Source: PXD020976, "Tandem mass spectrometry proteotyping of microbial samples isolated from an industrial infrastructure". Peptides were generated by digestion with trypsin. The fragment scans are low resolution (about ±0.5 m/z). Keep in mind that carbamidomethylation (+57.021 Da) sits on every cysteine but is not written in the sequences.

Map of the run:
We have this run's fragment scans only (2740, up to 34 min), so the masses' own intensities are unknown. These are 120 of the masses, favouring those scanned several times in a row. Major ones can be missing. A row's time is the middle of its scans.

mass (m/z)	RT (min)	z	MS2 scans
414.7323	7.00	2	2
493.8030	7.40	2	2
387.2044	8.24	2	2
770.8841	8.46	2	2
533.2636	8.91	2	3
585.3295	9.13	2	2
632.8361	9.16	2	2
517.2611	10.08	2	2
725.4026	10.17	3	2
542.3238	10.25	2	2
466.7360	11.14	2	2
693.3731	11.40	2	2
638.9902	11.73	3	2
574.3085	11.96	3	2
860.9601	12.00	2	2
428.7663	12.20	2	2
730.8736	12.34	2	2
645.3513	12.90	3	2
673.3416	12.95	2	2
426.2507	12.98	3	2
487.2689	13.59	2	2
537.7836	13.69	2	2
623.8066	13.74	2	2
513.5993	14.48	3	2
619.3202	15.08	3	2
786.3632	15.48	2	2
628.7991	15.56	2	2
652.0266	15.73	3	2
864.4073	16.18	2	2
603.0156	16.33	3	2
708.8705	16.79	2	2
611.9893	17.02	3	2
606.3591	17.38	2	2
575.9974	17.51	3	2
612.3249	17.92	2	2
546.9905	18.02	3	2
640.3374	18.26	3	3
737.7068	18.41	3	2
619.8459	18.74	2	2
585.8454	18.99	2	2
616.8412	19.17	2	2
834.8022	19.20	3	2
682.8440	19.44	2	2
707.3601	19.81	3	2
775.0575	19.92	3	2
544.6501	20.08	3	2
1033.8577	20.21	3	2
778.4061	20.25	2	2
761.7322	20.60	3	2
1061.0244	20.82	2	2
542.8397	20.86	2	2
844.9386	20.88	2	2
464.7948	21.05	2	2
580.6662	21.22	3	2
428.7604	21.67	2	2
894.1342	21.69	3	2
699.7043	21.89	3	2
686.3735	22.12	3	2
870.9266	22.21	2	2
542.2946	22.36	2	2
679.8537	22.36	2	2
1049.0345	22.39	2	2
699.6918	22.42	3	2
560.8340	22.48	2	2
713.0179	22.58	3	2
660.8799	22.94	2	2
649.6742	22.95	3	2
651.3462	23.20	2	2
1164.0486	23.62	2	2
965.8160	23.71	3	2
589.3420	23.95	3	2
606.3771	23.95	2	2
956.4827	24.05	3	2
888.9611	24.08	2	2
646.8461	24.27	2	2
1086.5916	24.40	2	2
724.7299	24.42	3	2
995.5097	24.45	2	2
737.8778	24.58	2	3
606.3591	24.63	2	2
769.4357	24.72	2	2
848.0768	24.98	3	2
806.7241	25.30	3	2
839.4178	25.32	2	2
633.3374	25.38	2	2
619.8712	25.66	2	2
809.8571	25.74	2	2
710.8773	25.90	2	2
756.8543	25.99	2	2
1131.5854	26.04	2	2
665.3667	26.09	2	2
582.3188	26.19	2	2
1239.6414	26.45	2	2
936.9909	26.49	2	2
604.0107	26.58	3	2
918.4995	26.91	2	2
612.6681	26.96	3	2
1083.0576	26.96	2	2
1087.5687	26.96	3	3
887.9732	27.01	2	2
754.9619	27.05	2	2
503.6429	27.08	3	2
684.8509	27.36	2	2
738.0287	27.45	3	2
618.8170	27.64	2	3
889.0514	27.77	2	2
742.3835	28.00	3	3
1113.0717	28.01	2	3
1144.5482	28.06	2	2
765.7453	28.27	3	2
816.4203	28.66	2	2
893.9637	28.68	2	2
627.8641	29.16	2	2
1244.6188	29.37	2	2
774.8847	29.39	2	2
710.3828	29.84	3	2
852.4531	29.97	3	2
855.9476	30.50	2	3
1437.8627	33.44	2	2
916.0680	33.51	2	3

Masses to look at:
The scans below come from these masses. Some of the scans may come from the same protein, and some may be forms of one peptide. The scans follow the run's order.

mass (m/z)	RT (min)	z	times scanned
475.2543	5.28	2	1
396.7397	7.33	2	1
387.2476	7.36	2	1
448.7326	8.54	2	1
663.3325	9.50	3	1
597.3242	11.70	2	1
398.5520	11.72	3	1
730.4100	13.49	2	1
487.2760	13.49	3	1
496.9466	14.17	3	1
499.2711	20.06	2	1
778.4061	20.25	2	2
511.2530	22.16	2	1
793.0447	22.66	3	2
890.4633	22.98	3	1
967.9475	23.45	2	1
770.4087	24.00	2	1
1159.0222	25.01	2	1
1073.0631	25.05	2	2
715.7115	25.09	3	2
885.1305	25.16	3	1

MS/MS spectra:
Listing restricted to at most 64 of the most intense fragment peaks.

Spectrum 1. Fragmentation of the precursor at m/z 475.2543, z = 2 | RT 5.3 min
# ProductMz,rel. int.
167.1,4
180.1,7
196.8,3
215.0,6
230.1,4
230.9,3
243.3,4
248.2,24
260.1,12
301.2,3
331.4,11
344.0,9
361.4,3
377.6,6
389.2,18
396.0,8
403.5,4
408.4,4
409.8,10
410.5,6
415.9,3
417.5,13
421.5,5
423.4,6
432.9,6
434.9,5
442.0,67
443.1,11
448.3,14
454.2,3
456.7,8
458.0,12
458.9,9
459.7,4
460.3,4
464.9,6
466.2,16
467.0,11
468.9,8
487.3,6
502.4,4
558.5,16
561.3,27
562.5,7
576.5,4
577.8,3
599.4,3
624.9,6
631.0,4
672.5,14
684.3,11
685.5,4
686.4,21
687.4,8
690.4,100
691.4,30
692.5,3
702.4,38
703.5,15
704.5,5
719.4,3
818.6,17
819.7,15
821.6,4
Fragment assignments: y2 = 248.2 | y4 = 448.3 | y5 = 561.3 | y6 = 690.4 | y7 = 818.6 | y7²⁺ = 409.8 | b2 = 260.1 | b3 = 389.2 | b4 = 502.4 | b6 = 702.4 | y2-H2O = 230.1 | b6-H2O = 684.3 | p-H2O²⁺ = 466.2 | y5 iso1 = 562.5 | y6 iso1 = 691.4 | b6 iso1 = 703.5
Best match: MKEIAETK (confident)

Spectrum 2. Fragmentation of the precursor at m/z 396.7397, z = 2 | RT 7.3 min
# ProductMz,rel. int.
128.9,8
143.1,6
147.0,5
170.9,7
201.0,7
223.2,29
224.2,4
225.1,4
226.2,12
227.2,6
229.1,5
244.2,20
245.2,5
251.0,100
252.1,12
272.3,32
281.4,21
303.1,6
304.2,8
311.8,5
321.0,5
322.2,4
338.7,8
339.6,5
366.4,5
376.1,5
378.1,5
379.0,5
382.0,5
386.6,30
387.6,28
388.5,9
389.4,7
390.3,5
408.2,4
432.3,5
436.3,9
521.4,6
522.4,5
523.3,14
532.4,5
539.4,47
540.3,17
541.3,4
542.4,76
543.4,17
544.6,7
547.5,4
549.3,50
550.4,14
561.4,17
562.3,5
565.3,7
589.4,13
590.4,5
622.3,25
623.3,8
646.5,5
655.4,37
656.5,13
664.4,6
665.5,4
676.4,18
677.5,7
Fragment assignments: y2 = 244.2 | y5 = 542.4 | y6 = 655.4 | b2 = 251.0 | b3 = 322.2 | b4 = 436.3 | b5 = 549.3 | b6 = 646.5 | y2-H2O = 226.2 | b3-H2O = 304.2 | b5-NH3 = 532.4 | a2 = 223.2 | a5 = 521.4 | y5 iso1 = 543.4 | b5 iso1 = 550.4 | y6 iso1 = 656.5
Best match: HLANLPK (confident)

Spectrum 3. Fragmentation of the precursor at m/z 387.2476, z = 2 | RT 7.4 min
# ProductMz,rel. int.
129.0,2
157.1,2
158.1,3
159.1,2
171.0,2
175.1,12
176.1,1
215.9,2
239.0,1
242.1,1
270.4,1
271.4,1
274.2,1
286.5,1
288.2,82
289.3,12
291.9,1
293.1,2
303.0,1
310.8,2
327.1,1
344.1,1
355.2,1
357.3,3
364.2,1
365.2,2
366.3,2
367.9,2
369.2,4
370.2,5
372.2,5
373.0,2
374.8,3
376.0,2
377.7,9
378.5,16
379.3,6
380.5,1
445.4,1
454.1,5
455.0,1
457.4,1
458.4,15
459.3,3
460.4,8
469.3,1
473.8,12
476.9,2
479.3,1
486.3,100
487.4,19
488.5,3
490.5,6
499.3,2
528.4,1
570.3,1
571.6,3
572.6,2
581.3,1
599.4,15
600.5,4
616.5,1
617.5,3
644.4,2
Fragment assignments: nothing assigned
Best match: unassigned

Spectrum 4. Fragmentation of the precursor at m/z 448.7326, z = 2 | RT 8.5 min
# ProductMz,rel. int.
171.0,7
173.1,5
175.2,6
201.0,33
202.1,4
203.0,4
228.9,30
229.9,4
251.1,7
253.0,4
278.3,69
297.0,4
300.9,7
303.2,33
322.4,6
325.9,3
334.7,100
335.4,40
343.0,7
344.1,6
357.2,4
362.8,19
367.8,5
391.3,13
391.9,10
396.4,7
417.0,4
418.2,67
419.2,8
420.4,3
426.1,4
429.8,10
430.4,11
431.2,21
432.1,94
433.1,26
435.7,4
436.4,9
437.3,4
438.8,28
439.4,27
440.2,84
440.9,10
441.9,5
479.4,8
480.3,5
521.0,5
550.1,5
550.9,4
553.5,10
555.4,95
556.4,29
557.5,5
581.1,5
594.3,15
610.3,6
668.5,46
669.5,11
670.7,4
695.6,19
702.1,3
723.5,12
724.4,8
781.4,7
Fragment assignments: y1 = 175.2 | y3 = 303.2 | y4 = 418.2 | y5 = 555.4 | y5²⁺ = 278.3 | y6 = 668.5 | y6²⁺ = 334.7 | y7 = 781.4 | y7²⁺ = 391.3 | b2 = 228.9 | b4 = 479.4 | b5 = 594.3 | a2 = 201.0 | y4 iso1 = 419.2 | y5 iso1 = 556.4 | y6 iso1 = 669.5
Best match: DIIHDAGR (confident)

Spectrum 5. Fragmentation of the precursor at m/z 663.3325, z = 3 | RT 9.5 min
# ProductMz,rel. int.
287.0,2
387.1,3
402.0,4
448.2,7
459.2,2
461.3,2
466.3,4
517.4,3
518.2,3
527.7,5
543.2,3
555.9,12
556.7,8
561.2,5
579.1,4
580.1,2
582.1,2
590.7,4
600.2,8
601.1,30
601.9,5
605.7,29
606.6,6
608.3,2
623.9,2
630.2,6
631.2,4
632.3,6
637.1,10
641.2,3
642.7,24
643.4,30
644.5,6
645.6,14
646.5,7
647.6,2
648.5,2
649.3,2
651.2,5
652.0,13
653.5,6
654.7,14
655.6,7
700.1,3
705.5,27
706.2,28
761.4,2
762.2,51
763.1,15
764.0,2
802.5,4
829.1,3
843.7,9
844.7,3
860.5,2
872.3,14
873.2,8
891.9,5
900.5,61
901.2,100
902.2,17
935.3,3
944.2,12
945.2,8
Fragment assignments: y4 = 461.3 | y7 = 802.5 | y10²⁺ = 555.9 | y12²⁺ = 654.7 | y14²⁺ = 762.2 | y15²⁺ = 843.7 | y16²⁺ = 872.3 | y17²⁺ = 900.5 | y17³⁺ = 601.1 | y18²⁺ = 944.2 | b5 = 466.3 | b13²⁺ = 642.7 | b5-H2O = 448.2 | b6-H2O = 561.2 | y11²⁺ or b18³⁺ = 605.7 | y6 or y13²⁺ = 705.5
Best match: TSGGYITVVGHNPDEGKTR (confident)

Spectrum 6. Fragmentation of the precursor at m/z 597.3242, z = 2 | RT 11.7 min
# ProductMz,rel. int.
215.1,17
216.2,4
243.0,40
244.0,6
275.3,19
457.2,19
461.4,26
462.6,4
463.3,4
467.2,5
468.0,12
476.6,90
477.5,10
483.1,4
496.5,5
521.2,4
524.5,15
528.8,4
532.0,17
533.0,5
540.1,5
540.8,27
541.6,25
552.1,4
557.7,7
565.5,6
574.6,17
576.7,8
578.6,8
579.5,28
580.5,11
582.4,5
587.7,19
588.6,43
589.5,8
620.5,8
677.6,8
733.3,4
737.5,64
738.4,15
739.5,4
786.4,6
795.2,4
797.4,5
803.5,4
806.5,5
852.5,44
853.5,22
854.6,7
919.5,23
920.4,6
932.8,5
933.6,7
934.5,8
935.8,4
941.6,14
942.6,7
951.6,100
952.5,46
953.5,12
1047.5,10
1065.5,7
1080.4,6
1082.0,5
Fragment assignments: y2 = 275.3 | y4 = 461.4 | y5 = 574.6 | y6 = 737.5 | y7 = 852.5 | y8 = 951.6 | y8²⁺ = 476.6 | y9²⁺ = 540.8 | b2 = 243.0 | b4 = 457.2 | b5 = 620.5 | b6 = 733.3 | b8 = 919.5 | b9 = 1047.5 | b9²⁺ = 524.5 | y8-H2O = 933.6 | y8-NH3 = 934.5 | y9-H2O²⁺ = 532.0 | a2 = 215.1 | p-H2O²⁺ = 588.6 | y6 iso1 = 738.4 | y7 iso1 = 853.5 | b8 iso1 = 920.4 | y8 iso1 = 952.5
Best match: IEVDYLGEKK (confident)

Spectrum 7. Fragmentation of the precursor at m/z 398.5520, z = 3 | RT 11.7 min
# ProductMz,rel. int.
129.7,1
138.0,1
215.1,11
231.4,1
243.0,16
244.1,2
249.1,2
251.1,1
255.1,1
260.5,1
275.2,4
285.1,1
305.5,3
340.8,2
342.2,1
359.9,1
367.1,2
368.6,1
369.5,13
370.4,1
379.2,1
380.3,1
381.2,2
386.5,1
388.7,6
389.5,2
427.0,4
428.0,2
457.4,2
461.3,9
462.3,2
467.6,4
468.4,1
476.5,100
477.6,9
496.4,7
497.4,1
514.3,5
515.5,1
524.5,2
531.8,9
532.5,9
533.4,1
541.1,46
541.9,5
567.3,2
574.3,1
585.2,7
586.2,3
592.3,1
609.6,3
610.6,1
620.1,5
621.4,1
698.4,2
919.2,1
The same neutral mass as scan 6, at another charge and at about the same time. Shared peaks include that scan's b2, b5, y2, y4, y8²⁺ and y9²⁺.
Fragment assignments: y2 = 275.2 | y4 = 461.3 | y6²⁺ = 369.5 | y7²⁺ = 427.0 | y8²⁺ = 476.5 | y9²⁺ = 541.1 | b2 = 243.0 | b5 = 620.1 | y9-H2O²⁺ = 531.8 | a2 = 215.1 | y4 iso1 = 462.3
Best match: IEVDYLGEKK (confident)

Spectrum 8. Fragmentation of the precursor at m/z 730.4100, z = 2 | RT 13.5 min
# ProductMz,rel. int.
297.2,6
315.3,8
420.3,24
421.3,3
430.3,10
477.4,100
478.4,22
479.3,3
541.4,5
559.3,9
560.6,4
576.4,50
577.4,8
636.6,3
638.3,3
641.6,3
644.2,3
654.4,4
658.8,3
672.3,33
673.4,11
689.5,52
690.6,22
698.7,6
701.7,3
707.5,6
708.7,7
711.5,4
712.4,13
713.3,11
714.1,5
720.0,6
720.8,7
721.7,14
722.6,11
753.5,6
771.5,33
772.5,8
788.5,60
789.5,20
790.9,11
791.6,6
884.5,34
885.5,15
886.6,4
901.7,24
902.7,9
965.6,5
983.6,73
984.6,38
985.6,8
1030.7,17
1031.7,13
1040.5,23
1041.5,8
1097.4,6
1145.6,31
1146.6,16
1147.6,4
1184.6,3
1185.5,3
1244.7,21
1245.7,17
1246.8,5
Fragment assignments: y4 = 420.3 | y5 = 477.4 | y6 = 576.4 | y7 = 689.5 | y8 = 788.5 | y9 = 901.7 | y10 = 1030.7 | y11 = 1145.6 | y12 = 1244.7 | b3 = 315.3 | b4 = 430.3 | b5 = 559.3 | b6 = 672.3 | b7 = 771.5 | b8 = 884.5 | b9 = 983.6 | b10 = 1040.5 | b12 = 1184.6 | b3-H2O = 297.2 | b5-H2O = 541.4 | b6-H2O = 654.4 | b7-H2O = 753.5 | b9-H2O = 965.6 | p-H2O²⁺ = 721.7 | y4 iso1 = 421.3 | y5 iso1 = 478.4 | y6 iso1 = 577.4 | b6 iso1 = 673.4 | y7 iso1 = 690.6 | b7 iso1 = 772.5 | y8 iso1 = 789.5 | b8 iso1 = 885.5 | y9 iso1 = 902.7 | b9 iso1 = 984.6 | y10 iso1 = 1031.7 | b10 iso1 = 1041.5 | y11 iso1 = 1146.6 | y12 iso1 = 1245.7
Best match: SKVDEIVLVGGSTR (confident)

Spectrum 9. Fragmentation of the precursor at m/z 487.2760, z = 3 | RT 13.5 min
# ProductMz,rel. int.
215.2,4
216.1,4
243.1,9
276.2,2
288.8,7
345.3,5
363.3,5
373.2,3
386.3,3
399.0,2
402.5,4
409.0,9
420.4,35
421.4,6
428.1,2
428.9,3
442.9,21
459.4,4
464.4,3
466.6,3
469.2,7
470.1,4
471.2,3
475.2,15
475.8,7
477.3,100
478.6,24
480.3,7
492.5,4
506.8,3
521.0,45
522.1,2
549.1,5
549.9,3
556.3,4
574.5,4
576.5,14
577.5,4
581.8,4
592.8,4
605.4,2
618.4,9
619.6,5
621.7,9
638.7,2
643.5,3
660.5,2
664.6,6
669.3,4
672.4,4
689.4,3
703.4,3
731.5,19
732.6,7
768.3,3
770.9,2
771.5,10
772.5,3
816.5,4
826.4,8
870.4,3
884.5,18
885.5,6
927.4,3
Same neutral mass as scan 8, in a different charge state and at about the same time. Shared peaks include scan 8's b6, b7, b8, y4, y5, y6 and y7.
Fragment assignments: y2 = 276.2 | y3 = 363.3 | y4 = 420.4 | y5 = 477.3 | y6 = 576.5 | y7 = 689.4 | b6 = 672.4 | b7 = 771.5 | b8 = 884.5 | b8²⁺ = 442.9 | b10²⁺ = 521.0 | y4 iso1 = 421.4 | y6 iso1 = 577.5 | b7 iso1 = 772.5 | b8 iso1 = 885.5
Best match: SKVDEIVLVGGSTR (confident)

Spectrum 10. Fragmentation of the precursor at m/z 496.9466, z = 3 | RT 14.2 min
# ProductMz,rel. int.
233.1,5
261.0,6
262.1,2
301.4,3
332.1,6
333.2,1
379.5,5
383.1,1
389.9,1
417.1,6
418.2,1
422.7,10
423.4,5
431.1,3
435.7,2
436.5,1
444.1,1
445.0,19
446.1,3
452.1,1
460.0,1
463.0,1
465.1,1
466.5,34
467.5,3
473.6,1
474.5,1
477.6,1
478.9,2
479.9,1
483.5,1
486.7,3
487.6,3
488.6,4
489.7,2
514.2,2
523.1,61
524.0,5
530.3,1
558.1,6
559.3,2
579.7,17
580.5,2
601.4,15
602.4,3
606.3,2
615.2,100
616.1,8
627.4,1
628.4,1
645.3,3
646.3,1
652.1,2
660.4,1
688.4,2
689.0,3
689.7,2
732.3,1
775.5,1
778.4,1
Fragment assignments: y6 = 601.4 | y8²⁺ = 422.7 | y9²⁺ = 466.5 | y10²⁺ = 523.1 | y11²⁺ = 579.7 | y12²⁺ = 615.2 | y13²⁺ = 688.4 | b2 = 261.0 | b3 = 332.1 | b5 = 558.1 | b6 = 645.3 | a2 = 233.1 | b4 or b8²⁺ = 445.0 | b5 iso1 = 559.3 | y6 iso1 = 602.4 | b6 iso1 = 646.3
Best match: LFAIISSRPGQSGR (confident)

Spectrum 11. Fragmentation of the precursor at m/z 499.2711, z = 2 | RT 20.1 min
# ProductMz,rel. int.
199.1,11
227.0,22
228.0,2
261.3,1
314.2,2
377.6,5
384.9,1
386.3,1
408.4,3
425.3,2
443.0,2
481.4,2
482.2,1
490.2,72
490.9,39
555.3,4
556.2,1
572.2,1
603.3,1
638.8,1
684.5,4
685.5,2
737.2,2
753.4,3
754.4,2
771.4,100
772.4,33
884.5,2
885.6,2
Fragment assignments: y4 = 408.4 | y5 = 555.3 | y6 = 684.5 | y7 = 771.4 | y8²⁺ = 443.0 | b2 = 227.0 | b6 = 737.2 | y7-H2O = 753.4 | a2 = 199.1 | p-H2O²⁺ = 490.2 | y5 iso1 = 556.2 | y6 iso1 = 685.5 | y7 iso1 = 772.4
Best match: LLSEFFGGK (confident)

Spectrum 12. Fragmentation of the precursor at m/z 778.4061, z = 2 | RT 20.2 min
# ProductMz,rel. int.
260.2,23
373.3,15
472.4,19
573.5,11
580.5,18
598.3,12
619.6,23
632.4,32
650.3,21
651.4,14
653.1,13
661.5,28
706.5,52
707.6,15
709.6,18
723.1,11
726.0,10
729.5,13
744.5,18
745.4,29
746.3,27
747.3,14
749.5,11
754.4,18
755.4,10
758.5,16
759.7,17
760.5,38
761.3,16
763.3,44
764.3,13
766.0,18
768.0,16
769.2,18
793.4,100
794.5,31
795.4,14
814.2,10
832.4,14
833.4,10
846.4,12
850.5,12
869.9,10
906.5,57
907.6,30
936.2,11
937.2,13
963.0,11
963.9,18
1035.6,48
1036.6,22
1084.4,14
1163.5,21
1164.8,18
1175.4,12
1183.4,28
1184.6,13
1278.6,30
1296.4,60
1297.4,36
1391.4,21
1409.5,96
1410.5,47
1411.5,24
Fragment assignments: y2 = 260.2 | y3 = 373.3 | y4 = 472.4 | y5 = 619.6 | y6 = 706.5 | y7 = 793.4 | y8 = 906.5 | y9 = 1035.6 | y10 = 1163.5 | y12²⁺ = 661.5 | b6 = 650.3 | b7 = 763.3 | b8 = 850.5 | b10 = 1084.4 | b11 = 1183.4 | b12 = 1296.4 | b13 = 1409.5 | b6-H2O = 632.4 | b7-H2O = 745.4 | b8-H2O = 832.4 | b12-H2O = 1278.6 | p-H2O²⁺ = 769.2 | y6 iso1 = 707.6 | b7 iso1 = 764.3 | y7 iso1 = 794.5 | y8 iso1 = 907.6 | y9 iso1 = 1036.6 | b11 iso1 = 1184.6 | b12 iso1 = 1297.4 | b13 iso1 = 1410.5
Best match: SFSAQEISSM[Oxidation]VLLK (confident)

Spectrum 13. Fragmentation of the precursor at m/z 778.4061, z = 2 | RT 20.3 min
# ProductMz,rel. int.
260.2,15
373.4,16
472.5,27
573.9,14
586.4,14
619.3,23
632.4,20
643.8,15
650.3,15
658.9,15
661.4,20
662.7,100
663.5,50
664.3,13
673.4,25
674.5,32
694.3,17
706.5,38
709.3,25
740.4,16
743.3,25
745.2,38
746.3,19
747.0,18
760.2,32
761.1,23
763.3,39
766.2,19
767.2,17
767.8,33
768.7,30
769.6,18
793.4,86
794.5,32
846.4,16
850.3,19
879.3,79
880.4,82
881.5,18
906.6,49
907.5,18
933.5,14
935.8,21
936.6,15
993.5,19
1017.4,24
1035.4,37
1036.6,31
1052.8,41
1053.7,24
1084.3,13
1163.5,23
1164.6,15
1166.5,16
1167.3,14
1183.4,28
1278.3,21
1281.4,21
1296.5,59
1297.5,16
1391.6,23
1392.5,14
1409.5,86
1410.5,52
The same precursor as scan 12 and at about the same time. The peaks in common include scan 12's y4, y5, y6, y7, y8, y9, y10 and y12²⁺.
Fragment assignments: y2 = 260.2 | y3 = 373.4 | y4 = 472.5 | y5 = 619.3 | y6 = 706.5 | y7 = 793.4 | y8 = 906.6 | y9 = 1035.4 | y10 = 1163.5 | y12²⁺ = 661.4 | b6 = 650.3 | b7 = 763.3 | b8 = 850.3 | b10 = 1084.3 | b11 = 1183.4 | b12 = 1296.5 | b13 = 1409.5 | y9-H2O = 1017.4 | b7-H2O = 745.2 | b11-NH3 = 1166.5 | b13-H2O = 1391.6 | y7 iso1 = 794.5 | y8 iso1 = 907.5 | y9 iso1 = 1036.6 | y10 iso1 = 1164.6 | b11-NH3 iso1 = 1167.3 | b12 iso1 = 1297.5 | b13-H2O iso1 = 1392.5 | b13 iso1 = 1410.5
Best match: SFSAQEISSM[Oxidation]VLLK (confident)

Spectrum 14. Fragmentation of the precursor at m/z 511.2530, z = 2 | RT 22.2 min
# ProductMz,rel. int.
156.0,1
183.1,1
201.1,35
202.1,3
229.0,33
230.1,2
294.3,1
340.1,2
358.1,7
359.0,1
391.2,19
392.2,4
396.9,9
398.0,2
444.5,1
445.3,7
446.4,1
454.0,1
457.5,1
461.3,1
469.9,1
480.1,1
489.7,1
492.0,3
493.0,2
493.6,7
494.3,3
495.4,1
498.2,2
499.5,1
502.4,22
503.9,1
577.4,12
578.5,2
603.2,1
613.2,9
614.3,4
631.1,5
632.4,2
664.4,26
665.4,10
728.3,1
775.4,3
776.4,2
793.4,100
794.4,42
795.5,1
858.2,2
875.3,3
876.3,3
Fragment assignments: y3 = 391.2 | y4 = 577.4 | y5 = 664.4 | y6 = 793.4 | b2 = 229.0 | b3 = 358.1 | b4 = 445.3 | b5 = 631.1 | b7 = 875.3 | y6-H2O = 775.4 | b5-H2O = 613.2 | a2 = 201.1 | p-H2O²⁺ = 502.4 | b3 iso1 = 359.0 | y3 iso1 = 392.2 | b4 iso1 = 446.4 | y4 iso1 = 578.5 | b5-H2O iso1 = 614.3 | y5 iso1 = 665.4 | y6 iso1 = 794.4
Best match: DIESWPFK (confident)

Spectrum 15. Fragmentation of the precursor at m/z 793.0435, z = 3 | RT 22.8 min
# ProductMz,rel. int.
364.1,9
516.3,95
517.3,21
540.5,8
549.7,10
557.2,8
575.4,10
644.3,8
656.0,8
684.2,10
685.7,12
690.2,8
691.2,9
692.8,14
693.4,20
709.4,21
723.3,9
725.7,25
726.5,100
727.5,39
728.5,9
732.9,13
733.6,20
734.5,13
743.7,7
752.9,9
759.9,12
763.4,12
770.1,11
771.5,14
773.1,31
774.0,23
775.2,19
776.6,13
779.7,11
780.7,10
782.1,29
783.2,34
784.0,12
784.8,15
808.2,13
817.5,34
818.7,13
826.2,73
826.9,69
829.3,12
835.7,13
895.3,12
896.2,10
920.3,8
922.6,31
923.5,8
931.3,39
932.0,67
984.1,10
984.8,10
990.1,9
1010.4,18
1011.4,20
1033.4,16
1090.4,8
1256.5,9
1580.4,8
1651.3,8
Fragment assignments: y4 = 516.3 | y6 = 726.5 | y6²⁺ = 364.1 | y9 = 1011.4 | y11²⁺ = 644.3 | y14²⁺ = 773.1 | b8 = 920.3 | b9 = 1033.4 | b10 = 1090.4 | b12²⁺ = 684.2 | b15²⁺ = 826.2 | b17²⁺ = 931.3 | y6-NH3 = 709.4 | b14-H2O²⁺ = 782.1 | b15-H2O²⁺ = 817.5 | b17-H2O²⁺ = 922.6 | y4 iso1 = 517.3 | y6 iso1 = 727.5
Best match: VNCEDNTSLGEFTLAPIPPM[Oxidation]R (probable)

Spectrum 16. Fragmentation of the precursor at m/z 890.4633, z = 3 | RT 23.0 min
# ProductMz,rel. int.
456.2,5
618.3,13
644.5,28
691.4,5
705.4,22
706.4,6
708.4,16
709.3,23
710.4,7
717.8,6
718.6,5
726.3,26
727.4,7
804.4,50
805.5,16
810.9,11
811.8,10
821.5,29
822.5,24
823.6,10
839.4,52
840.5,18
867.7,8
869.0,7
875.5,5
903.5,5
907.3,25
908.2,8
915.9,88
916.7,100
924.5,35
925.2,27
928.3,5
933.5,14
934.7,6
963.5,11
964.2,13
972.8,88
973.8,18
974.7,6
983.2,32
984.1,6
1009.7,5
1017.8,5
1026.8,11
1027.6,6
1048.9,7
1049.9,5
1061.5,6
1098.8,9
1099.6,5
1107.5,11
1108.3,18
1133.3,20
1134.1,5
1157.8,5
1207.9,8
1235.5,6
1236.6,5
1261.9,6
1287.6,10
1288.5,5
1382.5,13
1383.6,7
Fragment assignments: y5 = 618.3 | y6 = 705.4 | y7 = 804.4 | y8 = 903.5 | y10 = 1061.5 | y12 = 1287.6 | y12²⁺ = 644.5 | y13²⁺ = 717.8 | y15²⁺ = 810.9 | y17²⁺ = 915.9 | y18²⁺ = 972.8 | y21²⁺ = 1107.5 | y23²⁺ = 1207.9 | b5 = 456.2 | b8 = 726.3 | b9 = 839.4 | b19²⁺ = 933.5 | b20²⁺ = 983.2 | b21²⁺ = 1026.8 | b23²⁺ = 1133.3 | y18-H2O²⁺ = 963.5 | b8-H2O = 708.4 | b9-H2O = 821.5 | b19-H2O²⁺ = 924.5 | y6 iso1 = 706.4 | b8 iso1 = 727.4 | y7 iso1 = 805.5 | b9 iso1 = 840.5 | y12 iso1 = 1288.5
Best match: AALTVGNVLPLGEM[Oxidation]PEGTVVSNVEEK (confident)

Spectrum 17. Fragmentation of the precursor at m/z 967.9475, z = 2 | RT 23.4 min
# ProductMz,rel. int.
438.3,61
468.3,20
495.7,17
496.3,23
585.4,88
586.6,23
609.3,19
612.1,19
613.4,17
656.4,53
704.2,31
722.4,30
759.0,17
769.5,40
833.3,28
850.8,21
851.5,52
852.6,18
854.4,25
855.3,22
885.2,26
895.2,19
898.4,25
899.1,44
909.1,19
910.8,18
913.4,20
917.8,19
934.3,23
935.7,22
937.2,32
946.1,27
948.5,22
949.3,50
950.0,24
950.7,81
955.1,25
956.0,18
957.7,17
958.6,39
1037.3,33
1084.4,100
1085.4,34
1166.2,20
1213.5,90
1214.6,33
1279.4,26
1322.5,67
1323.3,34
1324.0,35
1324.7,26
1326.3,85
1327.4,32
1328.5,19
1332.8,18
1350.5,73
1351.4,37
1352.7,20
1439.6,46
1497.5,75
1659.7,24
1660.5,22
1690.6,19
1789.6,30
Fragment assignments: y3 = 438.3 | y4 = 585.4 | y5 = 656.4 | y6 = 769.5 | y7 = 898.4 | y9 = 1084.4 | y10 = 1213.5 | y11 = 1326.3 | y12 = 1439.6 | y14 = 1659.7 | b4 = 496.3 | b5 = 609.3 | b6 = 722.4 | b9 = 1037.3 | b10 = 1166.2 | b11 = 1279.4 | b12 = 1350.5 | b13 = 1497.5 | b6-H2O = 704.2 | b7-H2O = 833.3 | p-H2O²⁺ = 958.6 | y9 iso1 = 1085.4 | y10 iso1 = 1214.6 | y11 iso1 = 1327.4 | b12 iso1 = 1351.4
Best match: CDGYILEGEELAFYQK (confident)

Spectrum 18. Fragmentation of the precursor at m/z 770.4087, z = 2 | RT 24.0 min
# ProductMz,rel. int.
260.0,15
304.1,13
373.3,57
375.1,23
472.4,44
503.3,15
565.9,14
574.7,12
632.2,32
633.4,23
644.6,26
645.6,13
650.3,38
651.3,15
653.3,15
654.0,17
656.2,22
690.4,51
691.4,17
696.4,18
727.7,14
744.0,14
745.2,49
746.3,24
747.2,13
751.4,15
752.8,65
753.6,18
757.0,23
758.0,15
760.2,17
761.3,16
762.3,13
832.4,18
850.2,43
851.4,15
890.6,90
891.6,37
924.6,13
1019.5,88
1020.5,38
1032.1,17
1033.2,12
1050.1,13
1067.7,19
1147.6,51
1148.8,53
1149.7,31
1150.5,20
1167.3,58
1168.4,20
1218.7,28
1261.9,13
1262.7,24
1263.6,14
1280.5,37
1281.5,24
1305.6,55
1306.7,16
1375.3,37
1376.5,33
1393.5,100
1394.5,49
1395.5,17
Against scan 12, the neutral mass is about 15.99 Da lighter. Shared peaks include that scan's b6, b8, y2, y3 and y4. Shifted by that mass: that scan's b11 to 1167.3, b12 to 1280.5, b13 to 1393.5, y6 to 690.4, y8 to 890.6.
Fragment assignments: y2 = 260.0 | y3 = 373.3 | y4 = 472.4 | y6 = 690.4 | y8 = 890.6 | y9 = 1019.5 | y10 = 1147.6 | y11 = 1218.7 | y12 = 1305.6 | y12²⁺ = 653.3 | b6 = 650.3 | b8 = 850.2 | b11 = 1167.3 | b12 = 1280.5 | b13 = 1393.5 | b3-H2O = 304.1 | b4-H2O = 375.1 | b5-H2O = 503.3 | b6-H2O = 632.2 | b8-H2O = 832.4 | b12-H2O = 1262.7 | b6 iso1 = 651.3 | y6 iso1 = 691.4 | b8 iso1 = 851.4 | y8 iso1 = 891.6 | y9 iso1 = 1020.5 | b11 iso1 = 1168.4 | b12 iso1 = 1281.5 | y12 iso1 = 1306.7 | b13 iso1 = 1394.5
Best match: SFSAQEISSMVLLK (confident)

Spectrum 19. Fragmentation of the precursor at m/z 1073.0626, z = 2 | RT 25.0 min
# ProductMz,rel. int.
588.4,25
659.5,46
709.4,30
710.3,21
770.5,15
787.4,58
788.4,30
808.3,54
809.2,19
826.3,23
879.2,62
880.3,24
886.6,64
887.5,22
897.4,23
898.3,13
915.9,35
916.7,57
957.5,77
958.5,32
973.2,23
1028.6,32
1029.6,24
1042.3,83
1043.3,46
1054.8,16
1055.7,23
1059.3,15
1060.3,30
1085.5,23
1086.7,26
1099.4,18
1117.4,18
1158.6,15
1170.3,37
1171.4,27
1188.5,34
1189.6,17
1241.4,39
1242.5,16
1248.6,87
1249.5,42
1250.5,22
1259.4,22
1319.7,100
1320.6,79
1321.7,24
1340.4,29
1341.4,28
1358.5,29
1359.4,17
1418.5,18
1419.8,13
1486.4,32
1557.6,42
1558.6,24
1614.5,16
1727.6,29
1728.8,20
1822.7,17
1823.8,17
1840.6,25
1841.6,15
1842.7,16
Fragment assignments: y6 = 588.4 | y7 = 659.5 | y8 = 787.4 | y9 = 886.6 | y10 = 957.5 | y11 = 1028.6 | y12 = 1085.5 | y13 = 1248.6 | y14 = 1319.7 | y15 = 1418.5 | y19²⁺ = 915.9 | y20²⁺ = 973.2 | b8 = 826.3 | b9 = 897.4 | b10 = 1060.3 | b11 = 1117.4 | b12 = 1188.5 | b13 = 1259.4 | b14 = 1358.5 | b15 = 1486.4 | b16 = 1557.6 | b17 = 1614.5 | b18 = 1727.6 | b8-H2O = 808.3 | b10-H2O = 1042.3 | b11-H2O = 1099.4 | b13-H2O = 1241.4 | y8 iso1 = 788.4 | y9 iso1 = 887.5 | b9 iso1 = 898.3 | y10 iso1 = 958.5 | y11 iso1 = 1029.6 | b10-H2O iso1 = 1043.3 | b12 iso1 = 1189.6 | y13 iso1 = 1249.5 | y14 iso1 = 1320.6 | b14 iso1 = 1359.4 | b16 iso1 = 1558.6 | b18 iso1 = 1728.8
Best match: SINPDEAVAYGAAVQAGLLTGK (confident)

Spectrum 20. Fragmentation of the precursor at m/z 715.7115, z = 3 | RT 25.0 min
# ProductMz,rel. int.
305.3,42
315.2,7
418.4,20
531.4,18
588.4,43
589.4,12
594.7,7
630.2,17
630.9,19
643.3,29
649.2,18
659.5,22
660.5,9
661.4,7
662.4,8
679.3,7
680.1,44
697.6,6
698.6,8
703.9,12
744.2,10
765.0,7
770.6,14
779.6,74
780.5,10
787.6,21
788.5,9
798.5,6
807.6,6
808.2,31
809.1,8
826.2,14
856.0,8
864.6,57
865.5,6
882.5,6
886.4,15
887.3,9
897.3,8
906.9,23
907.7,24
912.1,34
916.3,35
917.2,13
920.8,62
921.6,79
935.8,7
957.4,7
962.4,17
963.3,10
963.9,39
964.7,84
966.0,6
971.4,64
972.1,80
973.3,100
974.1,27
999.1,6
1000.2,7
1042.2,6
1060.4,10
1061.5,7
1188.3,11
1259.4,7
The same neutral mass as scan 19, in a different charge state and at about the same time. Recurring here: scan 19's b9, b10, y6, y7, y8, y9, y19²⁺ and y20²⁺.
Fragment assignments: y3 = 305.3 | y4 = 418.4 | y5 = 531.4 | y6 = 588.4 | y7 = 659.5 | y8 = 787.6 | y9 = 886.4 | y19²⁺ = 916.3 | y20²⁺ = 973.3 | b3 = 315.2 | b9 = 897.3 | b10 = 1060.4 | b13²⁺ = 630.2 | b14²⁺ = 680.1 | b15²⁺ = 744.2 | b16²⁺ = 779.6 | b17²⁺ = 808.2 | b18²⁺ = 864.6 | b19²⁺ = 920.8 | b20²⁺ = 971.4 | b21²⁺ = 1000.2 | b19-H2O²⁺ = 912.1 | a8 = 798.5 | b16-H2O²⁺ or y8-NH3 = 770.6 | y6 iso1 = 589.4 | y8 iso1 = 788.5 | y9 iso1 = 887.3 | b10 iso1 = 1061.5
Best match: SINPDEAVAYGAAVQAGLLTGK (confident)

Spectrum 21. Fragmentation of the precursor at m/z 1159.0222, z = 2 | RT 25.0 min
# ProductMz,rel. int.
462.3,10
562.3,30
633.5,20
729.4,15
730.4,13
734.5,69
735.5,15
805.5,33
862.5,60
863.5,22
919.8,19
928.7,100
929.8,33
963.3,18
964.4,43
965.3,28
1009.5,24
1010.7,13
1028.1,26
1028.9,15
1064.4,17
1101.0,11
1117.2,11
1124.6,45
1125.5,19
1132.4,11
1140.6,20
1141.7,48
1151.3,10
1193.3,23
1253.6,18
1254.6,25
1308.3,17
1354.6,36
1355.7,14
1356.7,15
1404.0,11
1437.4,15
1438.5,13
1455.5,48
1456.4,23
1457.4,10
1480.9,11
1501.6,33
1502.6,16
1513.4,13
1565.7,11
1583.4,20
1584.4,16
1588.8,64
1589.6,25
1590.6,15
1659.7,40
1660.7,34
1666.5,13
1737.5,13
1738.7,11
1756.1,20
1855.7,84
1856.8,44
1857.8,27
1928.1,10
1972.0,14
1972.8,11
Fragment assignments: nothing assigned
Best match: no reliable match

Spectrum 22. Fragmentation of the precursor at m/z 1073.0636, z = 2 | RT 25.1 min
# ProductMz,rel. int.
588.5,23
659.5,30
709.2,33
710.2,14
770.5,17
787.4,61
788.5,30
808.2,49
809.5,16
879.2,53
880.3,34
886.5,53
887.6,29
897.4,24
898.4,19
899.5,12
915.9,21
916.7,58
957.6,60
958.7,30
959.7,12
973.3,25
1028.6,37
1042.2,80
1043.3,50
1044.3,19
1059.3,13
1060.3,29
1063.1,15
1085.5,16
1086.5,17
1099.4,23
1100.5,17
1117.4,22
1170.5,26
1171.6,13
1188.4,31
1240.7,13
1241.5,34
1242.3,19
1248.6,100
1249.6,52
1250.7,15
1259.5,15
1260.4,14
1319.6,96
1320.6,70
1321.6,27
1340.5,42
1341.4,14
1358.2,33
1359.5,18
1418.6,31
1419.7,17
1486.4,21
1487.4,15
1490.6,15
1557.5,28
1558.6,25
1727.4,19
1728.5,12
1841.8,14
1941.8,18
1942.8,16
Same neutral mass as scan 20, in a different charge state and at about the same time. Recurring here: that scan's b9, b10, y6, y7, y8, y9, y19²⁺ and y20²⁺.
Fragment assignments: y6 = 588.5 | y7 = 659.5 | y8 = 787.4 | y9 = 886.5 | y10 = 957.6 | y11 = 1028.6 | y12 = 1085.5 | y13 = 1248.6 | y14 = 1319.6 | y15 = 1418.6 | y19²⁺ = 915.9 | y20²⁺ = 973.3 | b9 = 897.4 | b10 = 1060.3 | b11 = 1117.4 | b12 = 1188.4 | b13 = 1259.5 | b15 = 1486.4 | b16 = 1557.5 | b20 = 1941.8 | b7-H2O = 709.2 | b8-H2O = 808.2 | b9-H2O = 879.2 | b11-H2O = 1099.4 | b12-H2O = 1170.5 | b13-H2O = 1241.5 | b14-H2O = 1340.5 | y8 iso1 = 788.5 | b9-H2O iso1 = 880.3 | y9 iso1 = 887.6 | y10 iso1 = 958.7 | b12-H2O iso1 = 1171.6 | b13-H2O iso1 = 1242.3 | y13 iso1 = 1249.6 | b13 iso1 = 1260.4 | y14 iso1 = 1320.6 | b14-H2O iso1 = 1341.4 | y15 iso1 = 1419.7 | b15 iso1 = 1487.4 | b16 iso1 = 1558.6 | b20 iso1 = 1942.8
Best match: SINPDEAVAYGAAVQAGLLTGK (confident)

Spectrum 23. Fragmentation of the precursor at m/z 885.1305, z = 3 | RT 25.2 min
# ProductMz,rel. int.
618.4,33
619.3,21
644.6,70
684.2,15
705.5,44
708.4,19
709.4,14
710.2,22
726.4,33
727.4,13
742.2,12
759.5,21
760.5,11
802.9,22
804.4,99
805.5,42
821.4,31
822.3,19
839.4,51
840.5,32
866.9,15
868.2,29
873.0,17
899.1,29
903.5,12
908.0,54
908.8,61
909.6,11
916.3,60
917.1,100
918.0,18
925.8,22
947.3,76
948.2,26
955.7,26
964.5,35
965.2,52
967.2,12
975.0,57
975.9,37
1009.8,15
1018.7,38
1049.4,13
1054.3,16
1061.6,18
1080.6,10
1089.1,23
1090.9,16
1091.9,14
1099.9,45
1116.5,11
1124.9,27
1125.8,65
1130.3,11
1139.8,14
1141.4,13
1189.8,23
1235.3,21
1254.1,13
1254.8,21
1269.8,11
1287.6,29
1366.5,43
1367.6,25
Against scan 16, this peptide measures about 16.00 Da lighter. The peaks in common include scan 16's b8, b9, y6, y7, y8, y10, y12 and y12²⁺. Moved by the same mass, divided by the ion's charge: that scan's b19²⁺ to 925.8, b20²⁺ to 975.0, b21²⁺ to 1018.7, y13²⁺ to 710.2, y15²⁺ to 802.9.
Fragment assignments: y6 = 705.5 | y7 = 804.4 | y8 = 903.5 | y10 = 1061.6 | y12 = 1287.6 | y12²⁺ = 644.6 | y13²⁺ = 710.2 | y15²⁺ = 802.9 | y17²⁺ = 908.0 | y18²⁺ = 964.5 | y21²⁺ = 1099.9 | b8 = 726.4 | b9 = 839.4 | b11 = 1049.4 | b14 = 1366.5 | b14²⁺ = 684.2 | b19²⁺ = 925.8 | b20²⁺ = 975.0 | b21²⁺ = 1018.7 | b24²⁺ = 1189.8 | b25²⁺ = 1254.1 | b8-H2O = 708.4 | b9-H2O = 821.4 | y5 or b13²⁺ = 618.4 | b8 iso1 = 727.4 | y7 iso1 = 805.5 | b9-H2O iso1 = 822.3 | b9 iso1 = 840.5 | b14 iso1 = 1367.6
Best match: AALTVGNVLPLGEMPEGTVVSNVEEK (probable)

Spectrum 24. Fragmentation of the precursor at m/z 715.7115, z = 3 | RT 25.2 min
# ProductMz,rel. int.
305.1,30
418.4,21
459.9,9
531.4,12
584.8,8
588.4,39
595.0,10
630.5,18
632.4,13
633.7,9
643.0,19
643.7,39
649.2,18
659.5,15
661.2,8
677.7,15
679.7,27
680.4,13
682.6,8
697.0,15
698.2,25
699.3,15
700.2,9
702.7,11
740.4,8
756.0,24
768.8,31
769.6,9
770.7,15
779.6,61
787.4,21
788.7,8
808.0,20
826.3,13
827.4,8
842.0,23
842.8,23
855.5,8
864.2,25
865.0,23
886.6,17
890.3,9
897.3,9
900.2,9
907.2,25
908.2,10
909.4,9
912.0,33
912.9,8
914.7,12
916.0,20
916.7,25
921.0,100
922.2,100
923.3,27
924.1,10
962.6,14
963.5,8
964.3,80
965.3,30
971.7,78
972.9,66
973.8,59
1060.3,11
The same precursor as scan 20 and at about the same time. The peaks in common include scan 20's y3, y4, y5, y6, y7, y8, y9 and y19²⁺.
Fragment assignments: y3 = 305.1 | y4 = 418.4 | y5 = 531.4 | y6 = 588.4 | y7 = 659.5 | y8 = 787.4 | y9 = 886.6 | y19²⁺ = 916.0 | b8 = 826.3 | b9 = 897.3 | b10 = 1060.3 | b12²⁺ = 595.0 | b13²⁺ = 630.5 | b14²⁺ = 679.7 | b16²⁺ = 779.6 | b17²⁺ = 808.0 | b19²⁺ = 921.0 | b20²⁺ = 971.7 | b19-H2O²⁺ = 912.0 | b8 iso1 = 827.4
Best match: SINPDEAVAYGAAVQAGLLTGK (confident)

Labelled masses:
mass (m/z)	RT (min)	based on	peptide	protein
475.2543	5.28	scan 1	MKEIAETK	non-chaperonin molecular chaperone ATPase (A0A168KGV0)
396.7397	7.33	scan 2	HLANLPK	Adenosine kinase (A0A168F2Y7)
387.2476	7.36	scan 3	unknown	-
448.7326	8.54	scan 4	DIIHDAGR	60S ribosomal protein L2 (A0A162KGI3)
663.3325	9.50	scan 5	TSGGYITVVGHNPDEGKTR	60S ribosomal protein L2 (A0A162KGI3)
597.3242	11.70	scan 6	IEVDYLGEKK	non-chaperonin molecular chaperone ATPase (A0A168KGV0)
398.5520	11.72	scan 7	IEVDYLGEKK	non-chaperonin molecular chaperone ATPase (A0A168KGV0)
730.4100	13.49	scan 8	SKVDEIVLVGGSTR	non-chaperonin molecular chaperone ATPase (A0A168KGV0)
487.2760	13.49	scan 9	SKVDEIVLVGGSTR	non-chaperonin molecular chaperone ATPase (A0A168KGV0)
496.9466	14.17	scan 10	LFAIISSRPGQSGR	40S ribosomal protein S8 (A0A168IGJ0)
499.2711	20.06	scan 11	LLSEFFGGK	non-chaperonin molecular chaperone ATPase (A0A168KGV0)
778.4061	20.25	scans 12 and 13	SFSAQEISSM[Oxidation]VLLK	non-chaperonin molecular chaperone ATPase (A0A168KGV0)
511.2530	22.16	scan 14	DIESWPFK	non-chaperonin molecular chaperone ATPase (A0A168KGV0)
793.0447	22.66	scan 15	VNCEDNTSLGEFTLAPIPPM[Oxidation]R	non-chaperonin molecular chaperone ATPase (A0A168KGV0)
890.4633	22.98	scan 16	AALTVGNVLPLGEM[Oxidation]PEGTVVSNVEEK	60S ribosomal protein L2 (A0A162KGI3)
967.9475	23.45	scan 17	CDGYILEGEELAFYQK	40S ribosomal protein S8 (A0A168IGJ0)
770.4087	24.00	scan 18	SFSAQEISSMVLLK	non-chaperonin molecular chaperone ATPase (A0A168KGV0)
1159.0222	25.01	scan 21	unknown	-
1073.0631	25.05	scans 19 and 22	SINPDEAVAYGAAVQAGLLTGK	non-chaperonin molecular chaperone ATPase (A0A168KGV0)
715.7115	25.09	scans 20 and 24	SINPDEAVAYGAAVQAGLLTGK	non-chaperonin molecular chaperone ATPase (A0A168KGV0)
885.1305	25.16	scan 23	AALTVGNVLPLGEMPEGTVVSNVEEK	60S ribosomal protein L2 (A0A162KGI3)

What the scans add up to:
- Scans 1, 6, 7, 8, 9, 11, 12, 13, 14, 15, 18, 19, 20, 22 and 24: 8 peptides of non-chaperonin molecular chaperone ATPase (LEL_01216, A0A168KGV0, Akanthomyces lecanii). These scans cover residues 89-96, 106-137, 333-346, 353-361, 366-387 and 453-473 of its 614 residues.
- Scans 4, 5, 16 and 23: 3 peptides of 60S ribosomal protein L2 (LEL_08169, A0A162KGI3, Akanthomyces lecanii). These scans cover residues 47-54, 94-119 and 129-147 of its 254 residues.
- Scans 10 and 17: 2 peptides of 40S ribosomal protein S8 (LEL_02729, A0A168IGJ0, Akanthomyces lecanii). These scans cover residues 169-198 of its 202 residues.